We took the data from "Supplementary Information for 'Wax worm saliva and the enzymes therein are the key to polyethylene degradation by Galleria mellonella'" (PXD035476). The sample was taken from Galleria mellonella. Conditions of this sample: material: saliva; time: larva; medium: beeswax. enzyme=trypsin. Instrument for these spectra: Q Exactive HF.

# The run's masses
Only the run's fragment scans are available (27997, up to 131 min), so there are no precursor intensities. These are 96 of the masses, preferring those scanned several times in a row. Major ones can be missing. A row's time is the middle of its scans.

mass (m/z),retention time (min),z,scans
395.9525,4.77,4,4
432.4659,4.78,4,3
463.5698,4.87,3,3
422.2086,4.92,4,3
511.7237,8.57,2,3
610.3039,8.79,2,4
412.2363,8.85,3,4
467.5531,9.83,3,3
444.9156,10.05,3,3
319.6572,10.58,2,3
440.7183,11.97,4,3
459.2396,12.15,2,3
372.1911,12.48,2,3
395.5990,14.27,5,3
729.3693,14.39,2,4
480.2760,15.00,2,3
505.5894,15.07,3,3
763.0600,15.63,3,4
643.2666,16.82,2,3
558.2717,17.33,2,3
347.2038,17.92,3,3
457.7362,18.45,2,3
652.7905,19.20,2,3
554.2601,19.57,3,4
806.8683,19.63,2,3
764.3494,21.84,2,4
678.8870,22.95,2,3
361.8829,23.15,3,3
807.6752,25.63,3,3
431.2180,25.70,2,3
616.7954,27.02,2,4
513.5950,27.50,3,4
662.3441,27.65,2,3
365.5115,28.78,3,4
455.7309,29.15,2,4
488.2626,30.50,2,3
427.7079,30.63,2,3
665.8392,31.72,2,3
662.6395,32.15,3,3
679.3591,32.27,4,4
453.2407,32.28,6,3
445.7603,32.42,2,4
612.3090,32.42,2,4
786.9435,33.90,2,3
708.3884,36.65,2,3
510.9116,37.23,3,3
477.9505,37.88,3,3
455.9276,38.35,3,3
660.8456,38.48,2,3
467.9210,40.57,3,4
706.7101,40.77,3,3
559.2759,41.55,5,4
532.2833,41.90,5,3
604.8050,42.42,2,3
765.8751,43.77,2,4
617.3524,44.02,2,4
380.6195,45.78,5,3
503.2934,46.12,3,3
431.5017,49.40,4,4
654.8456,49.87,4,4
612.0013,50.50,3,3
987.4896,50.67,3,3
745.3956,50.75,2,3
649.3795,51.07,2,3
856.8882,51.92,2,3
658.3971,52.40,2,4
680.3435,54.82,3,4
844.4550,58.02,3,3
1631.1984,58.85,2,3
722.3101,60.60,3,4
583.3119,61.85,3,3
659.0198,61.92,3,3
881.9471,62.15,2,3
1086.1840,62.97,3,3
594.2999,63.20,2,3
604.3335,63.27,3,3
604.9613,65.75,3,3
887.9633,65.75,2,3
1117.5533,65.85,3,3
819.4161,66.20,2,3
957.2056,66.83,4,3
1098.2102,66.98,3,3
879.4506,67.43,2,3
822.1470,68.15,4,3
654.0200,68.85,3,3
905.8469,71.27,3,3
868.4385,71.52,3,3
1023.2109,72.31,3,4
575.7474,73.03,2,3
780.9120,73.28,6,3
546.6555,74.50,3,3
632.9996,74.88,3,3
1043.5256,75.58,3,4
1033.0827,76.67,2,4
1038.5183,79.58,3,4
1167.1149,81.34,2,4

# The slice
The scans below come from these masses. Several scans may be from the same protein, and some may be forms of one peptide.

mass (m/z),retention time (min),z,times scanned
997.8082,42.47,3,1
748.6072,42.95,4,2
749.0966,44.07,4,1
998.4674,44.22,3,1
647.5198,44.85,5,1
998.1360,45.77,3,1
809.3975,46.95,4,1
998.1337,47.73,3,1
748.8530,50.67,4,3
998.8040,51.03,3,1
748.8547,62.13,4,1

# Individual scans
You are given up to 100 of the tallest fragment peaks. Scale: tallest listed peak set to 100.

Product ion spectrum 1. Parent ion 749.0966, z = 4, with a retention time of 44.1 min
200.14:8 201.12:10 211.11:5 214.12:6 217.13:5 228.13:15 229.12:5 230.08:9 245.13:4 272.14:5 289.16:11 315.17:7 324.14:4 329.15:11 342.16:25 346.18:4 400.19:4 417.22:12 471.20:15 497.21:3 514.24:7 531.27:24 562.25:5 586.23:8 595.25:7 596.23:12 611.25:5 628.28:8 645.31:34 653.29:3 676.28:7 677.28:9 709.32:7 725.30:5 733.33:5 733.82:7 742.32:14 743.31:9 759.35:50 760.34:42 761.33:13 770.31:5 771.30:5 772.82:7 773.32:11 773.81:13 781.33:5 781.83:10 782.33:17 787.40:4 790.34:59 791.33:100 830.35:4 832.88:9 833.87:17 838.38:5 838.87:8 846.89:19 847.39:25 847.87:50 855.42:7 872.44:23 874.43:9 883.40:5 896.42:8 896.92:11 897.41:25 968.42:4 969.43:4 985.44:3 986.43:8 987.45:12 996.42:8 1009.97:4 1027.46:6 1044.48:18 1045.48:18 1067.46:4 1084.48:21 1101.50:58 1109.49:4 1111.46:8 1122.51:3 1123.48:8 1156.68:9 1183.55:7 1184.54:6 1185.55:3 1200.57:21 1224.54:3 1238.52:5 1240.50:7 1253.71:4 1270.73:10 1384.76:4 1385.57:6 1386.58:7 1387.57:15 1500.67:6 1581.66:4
Hits: {"GHFEN[Deamidated]GETIHN[Deamidated]DLDIVVGGDLNNNQNR": "good, 90%"}
Matched peaks:
200.14  internal LN-CO
201.12  internal DL-CO
214.12  internal VGG
228.13  internal LN
229.12  internal DL
230.08  internal GGD
272.14  y2-NH3
289.16  y2
324.14  b3-H2O
329.15  internal VGGD
342.16  b3
400.19  y3-NH3
417.22  y3
471.20  b4
514.24  y4-NH3
531.27  y4
562.25  b10++
586.23  b5
611.25  b11-NH3++
628.28  y5-NH3
645.31  y5
677.28  b12++
725.30  b13-NH3++
733.82  b13++
742.32  y6-NH3
759.35  y6
782.33  b14-H2O++
791.33  b14++
838.87  b15-H2O++
847.87  b15++
855.42  y7-NH3
872.44  y7
897.41  b16++
968.42  b9-H2O
969.43  b9-H2O 13C
986.43  b9
987.45  y8
1027.46  y9-NH3
1044.48  y9
1045.48  y9 13C
1084.48  y10-NH3
1101.50  y10
1109.49  b21-NH3++
1123.48  b10
1183.55  y11-NH3
1200.57  y11
1238.52  b11
1581.66  b14

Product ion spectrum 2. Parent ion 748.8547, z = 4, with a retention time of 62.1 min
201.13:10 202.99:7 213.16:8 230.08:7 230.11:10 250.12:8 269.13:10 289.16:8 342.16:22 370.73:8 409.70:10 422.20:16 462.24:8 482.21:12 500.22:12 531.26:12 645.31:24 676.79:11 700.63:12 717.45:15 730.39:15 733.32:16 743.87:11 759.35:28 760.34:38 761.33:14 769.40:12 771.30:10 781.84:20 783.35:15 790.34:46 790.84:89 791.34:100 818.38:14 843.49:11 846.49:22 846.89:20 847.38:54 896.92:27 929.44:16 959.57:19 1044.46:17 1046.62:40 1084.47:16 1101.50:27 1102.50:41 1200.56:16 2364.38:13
Against scan 1, the neutral mass is about 0.97 Da lighter. The peaks in common include scan 1's b3, y2, y4, y5, y6, y9, y10 and y11. Moved by the same mass, divided by the ion's charge: scan 1's b14++ to 790.84, b15++ to 847.38, b16++ to 896.92.
Hits: {"GHFENGETIHN[Deamidated]DLDIVVGGDLNNNQNR": "fair, 70%", "GHFEN[Deamidated]GETIHNDLDIVVGGDLNNNQNR": "speculative, 15%", "another sequence or form": "speculative, 15%"}
Matched peaks, taking the likeliest candidate:
230.08  internal GGD
289.16  y2
342.16  b3
531.26  y4
645.31  y5
733.32  b13++
759.35  y6
771.30  b7
781.84  b14-H2O++
790.84  b14++
791.34  b14++ 13C
847.38  b15++
896.92  b16++
1044.46  y9
1084.47  y10-NH3
1101.50  y10
1200.56  y11

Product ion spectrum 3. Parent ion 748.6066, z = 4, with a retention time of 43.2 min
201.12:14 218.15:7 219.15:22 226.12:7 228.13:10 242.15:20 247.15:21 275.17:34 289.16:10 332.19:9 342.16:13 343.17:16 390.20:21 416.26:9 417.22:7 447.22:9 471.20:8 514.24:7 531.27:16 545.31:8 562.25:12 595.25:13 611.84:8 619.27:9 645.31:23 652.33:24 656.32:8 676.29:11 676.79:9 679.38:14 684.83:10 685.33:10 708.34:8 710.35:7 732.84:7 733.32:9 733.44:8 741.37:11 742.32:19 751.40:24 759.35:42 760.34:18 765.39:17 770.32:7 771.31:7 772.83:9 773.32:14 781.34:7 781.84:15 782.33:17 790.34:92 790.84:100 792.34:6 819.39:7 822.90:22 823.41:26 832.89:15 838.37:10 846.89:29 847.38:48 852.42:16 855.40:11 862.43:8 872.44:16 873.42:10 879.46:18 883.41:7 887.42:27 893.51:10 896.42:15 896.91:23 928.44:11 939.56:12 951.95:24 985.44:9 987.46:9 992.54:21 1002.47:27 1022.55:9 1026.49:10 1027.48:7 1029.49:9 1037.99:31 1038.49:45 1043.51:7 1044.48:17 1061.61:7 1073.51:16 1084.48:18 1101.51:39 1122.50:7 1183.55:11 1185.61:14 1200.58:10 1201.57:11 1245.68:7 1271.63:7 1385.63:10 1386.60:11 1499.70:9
Relative to scan 1, this peptide measures about 1.96 Da lighter. Recurring here: that scan's y4, y5, y6, y7, y8, y9, y10 and y11. Shifted by that mass, divided by the ion's charge: that scan's b12++ to 676.29, b13++ to 732.84, b14++ to 790.34, b15++ to 846.89, b16++ to 896.42.
Hits: {"GHFENGETIHNDLDIVVGGDLNNNQNR": "firm, 99%"}
Matched peaks:
289.16  y2
342.16  b3
417.22  y3
471.20  b4
514.24  y4-NH3
531.27  y4
645.31  y5
676.29  b12++
732.84  b13++
742.32  y6-NH3
759.35  y6
771.31  b7
781.34  b14-H2O++
781.84  b14-NH3++
782.33  b14-NH3++ 13C
790.34  b14++
790.84  b14++ 13C
838.37  b15-NH3++
846.89  b15++
847.38  b15++ 13C
855.40  y7-NH3
872.44  y7
887.42  b16-H2O++
896.42  b16++
985.44  b9
987.46  y8
1026.49  y9-H2O
1027.48  y9-NH3
1044.48  y9
1084.48  y10-NH3
1101.51  y10
1122.50  b10
1183.55  y11-NH3
1200.58  y11
Another precursor seems to contribute: LC[Carbamidomethyl]ALC[Carbamidomethyl]QHPDKC[Carbamidomethyl]DYPDDFSGYEGALR, charge 4, m/z 747.58; its peaks: y4 416.26, y5 545.31, y7 765.39, y8 852.42

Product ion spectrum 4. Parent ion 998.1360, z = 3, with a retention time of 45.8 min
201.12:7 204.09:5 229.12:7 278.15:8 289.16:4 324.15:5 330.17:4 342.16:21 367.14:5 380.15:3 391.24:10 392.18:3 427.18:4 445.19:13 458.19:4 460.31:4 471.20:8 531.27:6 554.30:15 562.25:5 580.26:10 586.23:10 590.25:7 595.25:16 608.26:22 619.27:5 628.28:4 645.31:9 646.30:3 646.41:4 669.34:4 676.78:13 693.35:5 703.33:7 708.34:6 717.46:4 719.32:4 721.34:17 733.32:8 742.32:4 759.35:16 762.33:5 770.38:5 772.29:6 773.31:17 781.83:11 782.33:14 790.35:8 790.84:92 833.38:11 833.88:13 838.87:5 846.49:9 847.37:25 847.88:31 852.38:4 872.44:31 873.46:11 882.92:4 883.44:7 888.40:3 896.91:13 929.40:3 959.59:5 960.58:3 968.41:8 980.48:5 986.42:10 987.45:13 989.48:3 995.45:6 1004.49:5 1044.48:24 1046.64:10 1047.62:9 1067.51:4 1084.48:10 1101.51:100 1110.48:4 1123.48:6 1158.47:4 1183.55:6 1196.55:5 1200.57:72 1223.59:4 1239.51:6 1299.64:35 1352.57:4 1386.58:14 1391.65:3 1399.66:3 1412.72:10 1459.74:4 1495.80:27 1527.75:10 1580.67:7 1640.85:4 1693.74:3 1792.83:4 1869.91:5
Compared with scan 1, this peptide measures about 0.97 Da lighter. The peaks in common include that scan's y4, y5, y6, y7, y8, y9, y10 and y11. Shifted by that mass, divided by the ion's charge: that scan's b12++ to 676.78, b13++ to 733.32, b14 to 1580.67, b14++ to 790.84, b15++ to 847.37.
Hits: {"GHFEN[Deamidated]GETIHNDLDIVVGGDLNNNQNR": "firm, 98%"}
Matched peaks:
201.12  internal DL-CO
229.12  internal DL
289.16  y2
324.15  b3-H2O
342.16  b3
367.14  internal HND
458.19  internal NDLD
471.20  b4
531.27  y4
562.25  b10++
586.23  b5
619.27  b11++
628.28  y5-NH3
645.31  y5
676.78  b12++
733.32  b13++
742.32  y6-NH3
759.35  y6
772.29  b7
781.83  b14-H2O++
782.33  b14-NH3++
790.84  b14++
838.87  b15-NH3++
847.37  b15++
847.88  b15++ 13C
872.44  y7
888.40  b16-NH3++
896.91  b16++
968.41  b9-H2O
986.42  b9
987.45  y8
1044.48  y9
1084.48  y10-NH3
1101.51  y10
1123.48  b10
1183.55  y11-NH3
1200.57  y11
1299.64  y12
1352.57  b12
1399.66  y25++
1412.72  y13
1527.75  y14
1580.67  b14
1640.85  y15
1693.74  b15
1792.83  b16
1869.91  y17

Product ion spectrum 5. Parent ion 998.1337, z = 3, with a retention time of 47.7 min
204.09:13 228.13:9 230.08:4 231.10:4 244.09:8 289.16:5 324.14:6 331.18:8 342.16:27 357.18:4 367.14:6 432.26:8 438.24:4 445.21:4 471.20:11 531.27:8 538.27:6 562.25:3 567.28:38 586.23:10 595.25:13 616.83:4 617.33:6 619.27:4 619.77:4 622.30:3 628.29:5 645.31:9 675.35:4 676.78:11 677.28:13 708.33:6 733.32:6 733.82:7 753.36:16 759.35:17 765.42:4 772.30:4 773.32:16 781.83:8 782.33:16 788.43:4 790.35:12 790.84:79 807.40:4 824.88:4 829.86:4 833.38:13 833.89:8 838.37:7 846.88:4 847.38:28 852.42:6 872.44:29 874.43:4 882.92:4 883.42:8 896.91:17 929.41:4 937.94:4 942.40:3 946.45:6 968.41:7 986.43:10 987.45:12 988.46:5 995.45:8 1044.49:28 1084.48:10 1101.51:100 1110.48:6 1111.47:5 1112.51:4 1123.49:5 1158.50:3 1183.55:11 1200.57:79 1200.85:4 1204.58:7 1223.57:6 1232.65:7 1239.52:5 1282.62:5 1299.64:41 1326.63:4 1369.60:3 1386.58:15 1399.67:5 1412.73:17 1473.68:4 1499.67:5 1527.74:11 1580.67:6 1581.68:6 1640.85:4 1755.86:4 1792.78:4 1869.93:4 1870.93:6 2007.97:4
Same precursor as scan 4, but 2 min later. The peaks in common include scan 4's y10, y11, y12, y13, y14, y15, y17 and y25++.
Hits: {"GHFEN[Deamidated]GETIHNDLDIVVGGDLNNNQNR": "good, 95%"}
Matched peaks:
228.13  internal LN
230.08  internal ND
231.10  internal ET
289.16  y2
324.14  b3-H2O
342.16  b3
367.14  internal HND
471.20  b4
531.27  y4
562.25  b10++
586.23  b5
619.27  b11++
619.77  b11++ 13C
628.29  y5-NH3
645.31  y5
676.78  b12++
677.28  b12++ 13C
733.32  b13++
733.82  b13++ 13C
759.35  y6
772.30  b7
781.83  b14-H2O++
782.33  b14-NH3++
790.84  b14++
838.37  b15-H2O++
847.38  b15++
872.44  y7
896.91  b16++
937.94  b17-NH3++
946.45  b17++
968.41  b9-H2O
986.43  b9
1044.49  y9
1084.48  y10-NH3
1101.51  y10
1123.49  b10
1183.55  y11-NH3
1200.57  y11
1282.62  y12-NH3
1299.64  y12
1399.67  y25++
1412.73  y13
1527.74  y14
1580.67  b14
1581.68  b14 13C
1640.85  y15
1755.86  y16
1869.93  y17
1870.93  y17 13C

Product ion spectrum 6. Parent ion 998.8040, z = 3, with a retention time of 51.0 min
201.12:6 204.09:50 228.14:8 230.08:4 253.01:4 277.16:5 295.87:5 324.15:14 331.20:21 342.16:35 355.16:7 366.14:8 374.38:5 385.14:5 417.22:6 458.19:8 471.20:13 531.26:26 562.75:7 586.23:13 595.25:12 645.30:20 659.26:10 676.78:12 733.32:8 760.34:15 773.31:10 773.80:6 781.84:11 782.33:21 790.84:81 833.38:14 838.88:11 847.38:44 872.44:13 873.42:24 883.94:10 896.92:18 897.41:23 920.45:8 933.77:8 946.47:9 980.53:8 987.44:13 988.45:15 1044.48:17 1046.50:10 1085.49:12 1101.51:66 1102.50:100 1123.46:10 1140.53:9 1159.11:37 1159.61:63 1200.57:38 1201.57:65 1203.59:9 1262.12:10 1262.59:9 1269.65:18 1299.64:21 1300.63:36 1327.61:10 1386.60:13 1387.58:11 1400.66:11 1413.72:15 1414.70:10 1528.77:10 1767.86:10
Hits: {"GHFEN[Deamidated]GETIHNDLDIVVGGDLNNNQNR as its M+2 isotope": "good, 90%"}
Matched peaks:
230.08  internal GGD
324.15  b3-H2O
342.16  b3
417.22  y3
458.19  internal NDLD
471.20  b4
531.26  y4
586.23  b5
645.30  y5
676.78  b12++
733.32  b13++
781.84  b14-H2O++
782.33  b14-NH3++
790.84  b14++
847.38  b15++
872.44  y7
896.92  b16++
897.41  b16++ 13C
1044.48  y9
1101.51  y10
1123.46  b10
1200.57  y11
1201.57  y11 13C
1299.64  y12

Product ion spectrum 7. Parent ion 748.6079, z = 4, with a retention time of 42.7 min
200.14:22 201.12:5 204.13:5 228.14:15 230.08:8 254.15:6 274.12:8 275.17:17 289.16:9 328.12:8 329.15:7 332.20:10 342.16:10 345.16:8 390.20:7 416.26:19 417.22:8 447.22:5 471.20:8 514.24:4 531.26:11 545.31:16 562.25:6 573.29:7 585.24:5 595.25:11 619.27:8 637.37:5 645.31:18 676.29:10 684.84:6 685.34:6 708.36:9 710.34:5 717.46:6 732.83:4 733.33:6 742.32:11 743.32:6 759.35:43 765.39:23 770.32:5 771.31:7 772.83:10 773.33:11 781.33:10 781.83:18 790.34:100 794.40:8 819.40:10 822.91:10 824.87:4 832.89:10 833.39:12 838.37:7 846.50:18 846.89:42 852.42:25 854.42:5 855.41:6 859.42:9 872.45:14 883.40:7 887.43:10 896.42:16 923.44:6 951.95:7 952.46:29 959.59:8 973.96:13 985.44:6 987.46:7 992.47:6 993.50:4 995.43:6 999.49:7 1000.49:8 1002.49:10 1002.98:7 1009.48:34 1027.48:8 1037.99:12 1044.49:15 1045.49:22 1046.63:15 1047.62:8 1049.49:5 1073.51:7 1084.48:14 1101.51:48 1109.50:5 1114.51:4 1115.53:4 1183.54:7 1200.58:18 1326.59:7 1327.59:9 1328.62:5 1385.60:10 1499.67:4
Same precursor as scan 3. The peaks in common include scan 3's y4, y5, y6, y7, y8, y9, y10 and y11.
Hits: {"GHFENGETIHNDLDIVVGGDLNNNQNR": "firm, 99%"}
Matched peaks:
200.14  internal LN-CO
228.14  internal LN
230.08  internal ND
289.16  y2
329.15  internal VGGD
342.16  b3
417.22  y3
471.20  b4
514.24  y4-NH3
531.26  y4
585.24  b5
645.31  y5
676.29  b12++
732.83  b13++
742.32  y6-NH3
743.32  a7
759.35  y6
771.31  b7
781.33  b14-H2O++
781.83  b14-NH3++
790.34  b14++
838.37  b15-NH3++
846.89  b15++
855.41  y7-NH3
872.45  y7
896.42  b16++
985.44  b9
987.46  y8
1002.98  b19++
1044.49  y9
1084.48  y10-NH3
1101.51  y10
1183.54  y11-NH3
1200.58  y11
Another precursor seems to contribute: LC[Carbamidomethyl]ALC[Carbamidomethyl]QHPDKC[Carbamidomethyl]DYPDDFSGYEGALR, charge 4, m/z 747.58; its peaks: b2 274.12, b3 345.16, y4 416.26, y5 545.31, y6 708.36, y7 765.39, y8 852.42, y9 999.49, y10 1114.51, y12 1326.59

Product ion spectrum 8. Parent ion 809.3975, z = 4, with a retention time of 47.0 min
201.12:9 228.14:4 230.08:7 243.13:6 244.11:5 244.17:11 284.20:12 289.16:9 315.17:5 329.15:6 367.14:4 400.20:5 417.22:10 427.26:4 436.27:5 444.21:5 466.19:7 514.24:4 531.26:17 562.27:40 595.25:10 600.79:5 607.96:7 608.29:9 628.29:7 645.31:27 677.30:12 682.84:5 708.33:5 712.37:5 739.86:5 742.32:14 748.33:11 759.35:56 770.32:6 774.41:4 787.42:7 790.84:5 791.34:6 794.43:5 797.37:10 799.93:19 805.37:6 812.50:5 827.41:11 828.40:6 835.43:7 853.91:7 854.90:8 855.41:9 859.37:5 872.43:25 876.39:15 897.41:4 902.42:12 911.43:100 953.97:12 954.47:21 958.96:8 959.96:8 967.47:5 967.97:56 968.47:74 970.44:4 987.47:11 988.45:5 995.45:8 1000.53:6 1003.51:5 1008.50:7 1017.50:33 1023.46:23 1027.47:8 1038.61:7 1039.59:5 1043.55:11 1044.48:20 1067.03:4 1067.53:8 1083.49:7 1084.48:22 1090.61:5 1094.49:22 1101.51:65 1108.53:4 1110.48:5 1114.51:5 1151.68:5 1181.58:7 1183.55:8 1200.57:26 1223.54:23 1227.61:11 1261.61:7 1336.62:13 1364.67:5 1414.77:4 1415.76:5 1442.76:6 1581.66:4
Hits: {"LKGHFEN[Deamidated]GETIHNDLDIVVGGDLNNNQNR as its M+1 isotope": "good, 90%"}
Matched peaks:
228.14  internal LN
230.08  internal ND
289.16  y2
329.15  internal VGGD
367.14  internal HND
400.20  y3-NH3
417.22  y3
427.26  internal DIVV
436.27  b4
514.24  y4-NH3
531.26  y4
600.79  y11++
607.96  b16+++
608.29  b16+++ 13C
628.29  y5-NH3
645.31  y5
682.84  b12++
712.37  b6
739.86  b13++
742.32  y6-NH3
759.35  y6
797.37  b14++
827.41  b7
853.91  b15++
855.41  y7-NH3
872.43  y7
902.42  b16-H2O++
911.43  b16++
958.96  b17-H2O++
967.97  b17++
968.47  b17++ 13C
970.44  y8-NH3
987.47  y8
1008.50  b18-H2O++
1017.50  b18++
1027.47  y9-NH3
1044.48  y9
1067.03  b19++
1067.53  b19++ 13C
1083.49  y10-H2O
1084.48  y10-NH3
1101.51  y10
1114.51  b10
1183.55  y11-NH3
1200.57  y11
1227.61  b11
1261.61  y23++
1364.67  b12

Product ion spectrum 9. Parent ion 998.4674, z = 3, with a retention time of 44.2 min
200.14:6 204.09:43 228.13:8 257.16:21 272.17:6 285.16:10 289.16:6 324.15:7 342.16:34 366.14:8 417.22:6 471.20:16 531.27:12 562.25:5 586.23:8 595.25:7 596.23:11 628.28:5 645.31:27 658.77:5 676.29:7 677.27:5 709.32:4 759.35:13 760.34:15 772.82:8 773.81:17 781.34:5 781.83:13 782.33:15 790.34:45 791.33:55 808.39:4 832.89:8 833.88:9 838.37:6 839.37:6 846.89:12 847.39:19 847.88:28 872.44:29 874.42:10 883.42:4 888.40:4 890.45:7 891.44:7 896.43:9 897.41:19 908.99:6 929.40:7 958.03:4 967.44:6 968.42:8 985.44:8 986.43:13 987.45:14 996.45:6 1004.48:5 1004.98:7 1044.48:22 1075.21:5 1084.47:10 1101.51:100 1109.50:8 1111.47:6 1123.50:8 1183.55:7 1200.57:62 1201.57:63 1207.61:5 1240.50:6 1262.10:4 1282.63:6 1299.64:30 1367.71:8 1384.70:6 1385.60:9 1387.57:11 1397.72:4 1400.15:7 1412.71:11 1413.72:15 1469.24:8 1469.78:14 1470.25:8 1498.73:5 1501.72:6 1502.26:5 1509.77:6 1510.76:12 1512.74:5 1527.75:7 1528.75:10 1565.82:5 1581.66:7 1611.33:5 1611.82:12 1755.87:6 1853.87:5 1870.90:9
Same neutral mass as scan 1, at another charge and at about the same time. Shared peaks include scan 1's y4, y5, y6, y7, y8, y9, y10 and y11.
Hits: {"GHFEN[Deamidated]GETIHN[Deamidated]DLDIVVGGDLNNNQNR": "firm, 98%"}
Matched peaks:
200.14  internal LN-CO
228.13  internal LN
289.16  y2
324.15  b3-H2O
342.16  b3
417.22  y3
471.20  b4
531.27  y4
562.25  b10++
586.23  b5
628.28  y5-NH3
645.31  y5
677.27  b12++
759.35  y6
782.33  b14-H2O++
791.33  b14++
839.37  b15-NH3++
847.88  b15++
872.44  y7
888.40  b16-H2O++
897.41  b16++
968.42  b9-H2O
986.43  b9
987.45  y8
1004.48  y18++
1004.98  y18++ 13C
1044.48  y9
1084.47  y10-NH3
1101.51  y10
1109.50  b21-NH3++
1123.50  b10
1183.55  y11-NH3
1200.57  y11
1201.57  y11 13C
1262.10  y23++
1282.63  y12-NH3
1299.64  y12
1400.15  y25++
1412.71  y13
1413.72  y13 13C
1527.75  y14
1528.75  y14 13C
1581.66  b14
1755.87  y16
1853.87  y17-NH3
1870.90  y17

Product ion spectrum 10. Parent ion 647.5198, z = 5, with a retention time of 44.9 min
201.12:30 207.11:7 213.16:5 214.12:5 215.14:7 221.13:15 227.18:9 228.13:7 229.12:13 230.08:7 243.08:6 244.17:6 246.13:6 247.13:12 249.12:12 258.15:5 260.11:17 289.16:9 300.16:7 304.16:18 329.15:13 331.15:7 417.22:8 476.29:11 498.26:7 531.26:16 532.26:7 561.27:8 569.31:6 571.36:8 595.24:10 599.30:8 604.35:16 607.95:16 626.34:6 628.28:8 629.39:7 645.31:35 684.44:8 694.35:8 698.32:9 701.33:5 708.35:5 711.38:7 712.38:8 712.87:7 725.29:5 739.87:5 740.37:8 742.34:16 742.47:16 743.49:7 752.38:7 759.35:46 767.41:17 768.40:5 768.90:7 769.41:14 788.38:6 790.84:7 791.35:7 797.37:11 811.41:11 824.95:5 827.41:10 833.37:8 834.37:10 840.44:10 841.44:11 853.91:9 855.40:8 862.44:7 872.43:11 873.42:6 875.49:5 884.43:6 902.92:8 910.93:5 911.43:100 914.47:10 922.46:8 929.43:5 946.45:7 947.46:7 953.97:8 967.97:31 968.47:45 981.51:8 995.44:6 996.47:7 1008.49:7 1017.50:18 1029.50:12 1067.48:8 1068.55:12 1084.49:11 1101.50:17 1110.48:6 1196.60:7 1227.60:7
Relative to scan 9, the neutral mass is about 240.18 Da heavier. The peaks in common include that scan's y2, y3, y4, y5, y6, y7 and y10. Moved by the same mass, divided by the ion's charge: scan 9's b12++ to 797.37 (b14++ here), b14++ to 911.43 (b16++ here), b15++ to 967.97 (b17++ here), b16++ to 1017.50 (b18++ here).
Hits: {"LKGHFEN[Deamidated]GETIHNDLDIVVGGDLNNNQNR": "good, 95%"}
Matched peaks:
214.12  internal VGG
230.08  internal GGD
289.16  y2
329.15  internal VGGD
417.22  y3
531.26  y4
607.95  b16+++
628.28  y5-NH3
645.31  y5
712.38  b6
759.35  y6
797.37  b14++
827.41  b7
853.91  b15++
872.43  y7
884.43  b8
902.92  b16-NH3++
911.43  b16++
967.97  b17++
968.47  b17++ 13C
1008.49  b18-H2O++
1017.50  b18++
1084.49  y10-NH3
1101.50  y10
1227.60  b11

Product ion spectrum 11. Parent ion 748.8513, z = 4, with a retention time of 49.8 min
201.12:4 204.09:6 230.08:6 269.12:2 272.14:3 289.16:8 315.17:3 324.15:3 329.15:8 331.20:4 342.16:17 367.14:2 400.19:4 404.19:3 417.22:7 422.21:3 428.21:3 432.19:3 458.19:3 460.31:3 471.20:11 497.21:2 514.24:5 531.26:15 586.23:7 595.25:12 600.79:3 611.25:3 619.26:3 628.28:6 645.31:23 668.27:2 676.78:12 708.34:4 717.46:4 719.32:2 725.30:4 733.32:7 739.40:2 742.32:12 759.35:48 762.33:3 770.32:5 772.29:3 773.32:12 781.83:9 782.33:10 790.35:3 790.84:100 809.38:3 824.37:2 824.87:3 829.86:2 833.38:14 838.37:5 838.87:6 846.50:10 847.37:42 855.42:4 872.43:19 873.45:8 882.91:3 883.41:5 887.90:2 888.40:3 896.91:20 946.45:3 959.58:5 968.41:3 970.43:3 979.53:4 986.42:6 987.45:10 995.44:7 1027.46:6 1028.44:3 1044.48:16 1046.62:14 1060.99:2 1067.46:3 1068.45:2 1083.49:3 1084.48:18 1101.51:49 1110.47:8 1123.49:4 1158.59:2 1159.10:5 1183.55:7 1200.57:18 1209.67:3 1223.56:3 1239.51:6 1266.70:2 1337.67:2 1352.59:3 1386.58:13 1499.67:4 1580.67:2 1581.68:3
The same neutral mass as scan 5, in a different charge state, but 2 min later. Shared peaks include that scan's y2, y4, y5, y6, y7, y9, y10 and y11.
Hits: {"GHFEN[Deamidated]GETIHNDLDIVVGGDLNNNQNR": "firm, 98%"}
Matched peaks:
230.08  internal ND
272.14  y2-NH3
289.16  y2
324.15  b3-H2O
329.15  internal VGGD
342.16  b3
367.14  internal HND
400.19  y3-NH3
417.22  y3
428.21  y7-NH3++
458.19  internal NDLD
471.20  b4
514.24  y4-NH3
531.26  y4
586.23  b5
600.79  y11++
619.26  b11++
628.28  y5-NH3
645.31  y5
668.27  b12-NH3++
676.78  b12++
733.32  b13++
742.32  y6-NH3
759.35  y6
772.29  b7
781.83  b14-H2O++
782.33  b14-NH3++
790.84  b14++
838.37  b15-H2O++
838.87  b15-H2O++ 13C
847.37  b15++
872.43  y7
887.90  b16-H2O++
888.40  b16-NH3++
896.91  b16++
946.45  b17++
968.41  b9-H2O
970.43  y8-NH3
986.42  b9
987.45  y8
1027.46  y9-NH3
1044.48  y9
1060.99  b20++
1083.49  y10-H2O
1084.48  y10-NH3
1101.51  y10
1123.49  b10
1183.55  y11-NH3
1200.57  y11
1580.67  b14
1581.68  b14 13C

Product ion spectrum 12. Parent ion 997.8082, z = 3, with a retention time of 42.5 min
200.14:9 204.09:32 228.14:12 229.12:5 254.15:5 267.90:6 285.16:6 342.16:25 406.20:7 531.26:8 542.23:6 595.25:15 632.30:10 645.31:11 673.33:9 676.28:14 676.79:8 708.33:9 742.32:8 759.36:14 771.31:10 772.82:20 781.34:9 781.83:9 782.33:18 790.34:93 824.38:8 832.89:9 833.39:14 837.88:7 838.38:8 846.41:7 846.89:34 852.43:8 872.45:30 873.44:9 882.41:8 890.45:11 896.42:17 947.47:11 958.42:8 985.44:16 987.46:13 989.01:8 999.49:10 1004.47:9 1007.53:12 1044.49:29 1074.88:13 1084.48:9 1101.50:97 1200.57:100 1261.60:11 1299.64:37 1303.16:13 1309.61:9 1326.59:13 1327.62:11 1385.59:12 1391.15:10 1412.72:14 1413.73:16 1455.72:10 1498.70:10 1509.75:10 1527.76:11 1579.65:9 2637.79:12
Same neutral mass as scan 7, in a different charge state and at about the same time. The peaks in common include scan 7's y4, y5, y6, y7, y8, y9, y10 and y11.
Hits: {"GHFENGETIHNDLDIVVGGDLNNNQNR": "firm, 99%"}
Matched peaks:
200.14  internal LN-CO
228.14  internal LN
229.12  internal DL
342.16  b3
531.26  y4
645.31  y5
676.28  b12++
742.32  y6-NH3
759.36  y6
771.31  b7
781.34  b14-H2O++
781.83  b14-NH3++
790.34  b14++
837.88  b15-H2O++
838.38  b15-NH3++
846.89  b15++
872.45  y7
896.42  b16++
985.44  b9
987.46  y8
1044.49  y9
1084.48  y10-NH3
1101.50  y10
1200.57  y11
1299.64  y12
1412.72  y13
1413.73  y13 13C
1509.75  y14-H2O
1527.76  y14
1579.65  b14

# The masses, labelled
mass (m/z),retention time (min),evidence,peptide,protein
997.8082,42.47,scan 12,GHFENGETIHNDLDIVVGGDLNNNQNR,Apolipophorin isoform X1 (A0A6J1X726)
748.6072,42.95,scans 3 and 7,GHFENGETIHNDLDIVVGGDLNNNQNR,Apolipophorin isoform X1 (A0A6J1X726)
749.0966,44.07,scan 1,GHFEN[Deamidated]GETIHN[Deamidated]DLDIVVGGDLNNNQNR,Apolipophorin isoform X1 (A0A6J1X726)
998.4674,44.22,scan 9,GHFEN[Deamidated]GETIHN[Deamidated]DLDIVVGGDLNNNQNR,Apolipophorin isoform X1 (A0A6J1X726)
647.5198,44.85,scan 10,LKGHFEN[Deamidated]GETIHNDLDIVVGGDLNNNQNR,Apolipophorin isoform X1 (A0A6J1X726)
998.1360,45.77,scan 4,GHFEN[Deamidated]GETIHNDLDIVVGGDLNNNQNR,Apolipophorin isoform X1 (A0A6J1X726)
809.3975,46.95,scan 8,LKGHFEN[Deamidated]GETIHNDLDIVVGGDLNNNQNR as its M+1 isotope,Apolipophorin isoform X1 (A0A6J1X726)
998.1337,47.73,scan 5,GHFEN[Deamidated]GETIHNDLDIVVGGDLNNNQNR,Apolipophorin isoform X1 (A0A6J1X726)
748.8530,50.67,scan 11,GHFEN[Deamidated]GETIHNDLDIVVGGDLNNNQNR,Apolipophorin isoform X1 (A0A6J1X726)
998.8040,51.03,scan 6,GHFEN[Deamidated]GETIHNDLDIVVGGDLNNNQNR as its M+2 isotope,Apolipophorin isoform X1 (A0A6J1X726)
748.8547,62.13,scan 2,GHFENGETIHN[Deamidated]DLDIVVGGDLNNNQNR (uncertain),"Apolipophorin isoform X1 (A0A6J1X726), if the peptide is right"

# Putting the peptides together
- Scans 1, 3, 4, 5, 6, 7, 8, 9, 10, 11 and 12: 2 peptides of Apolipophorin isoform X1 (LOC113521068, A0A6J1X726). These scans cover residues 1201-1229 of its 3305 residues. Scan 2 may belong here too.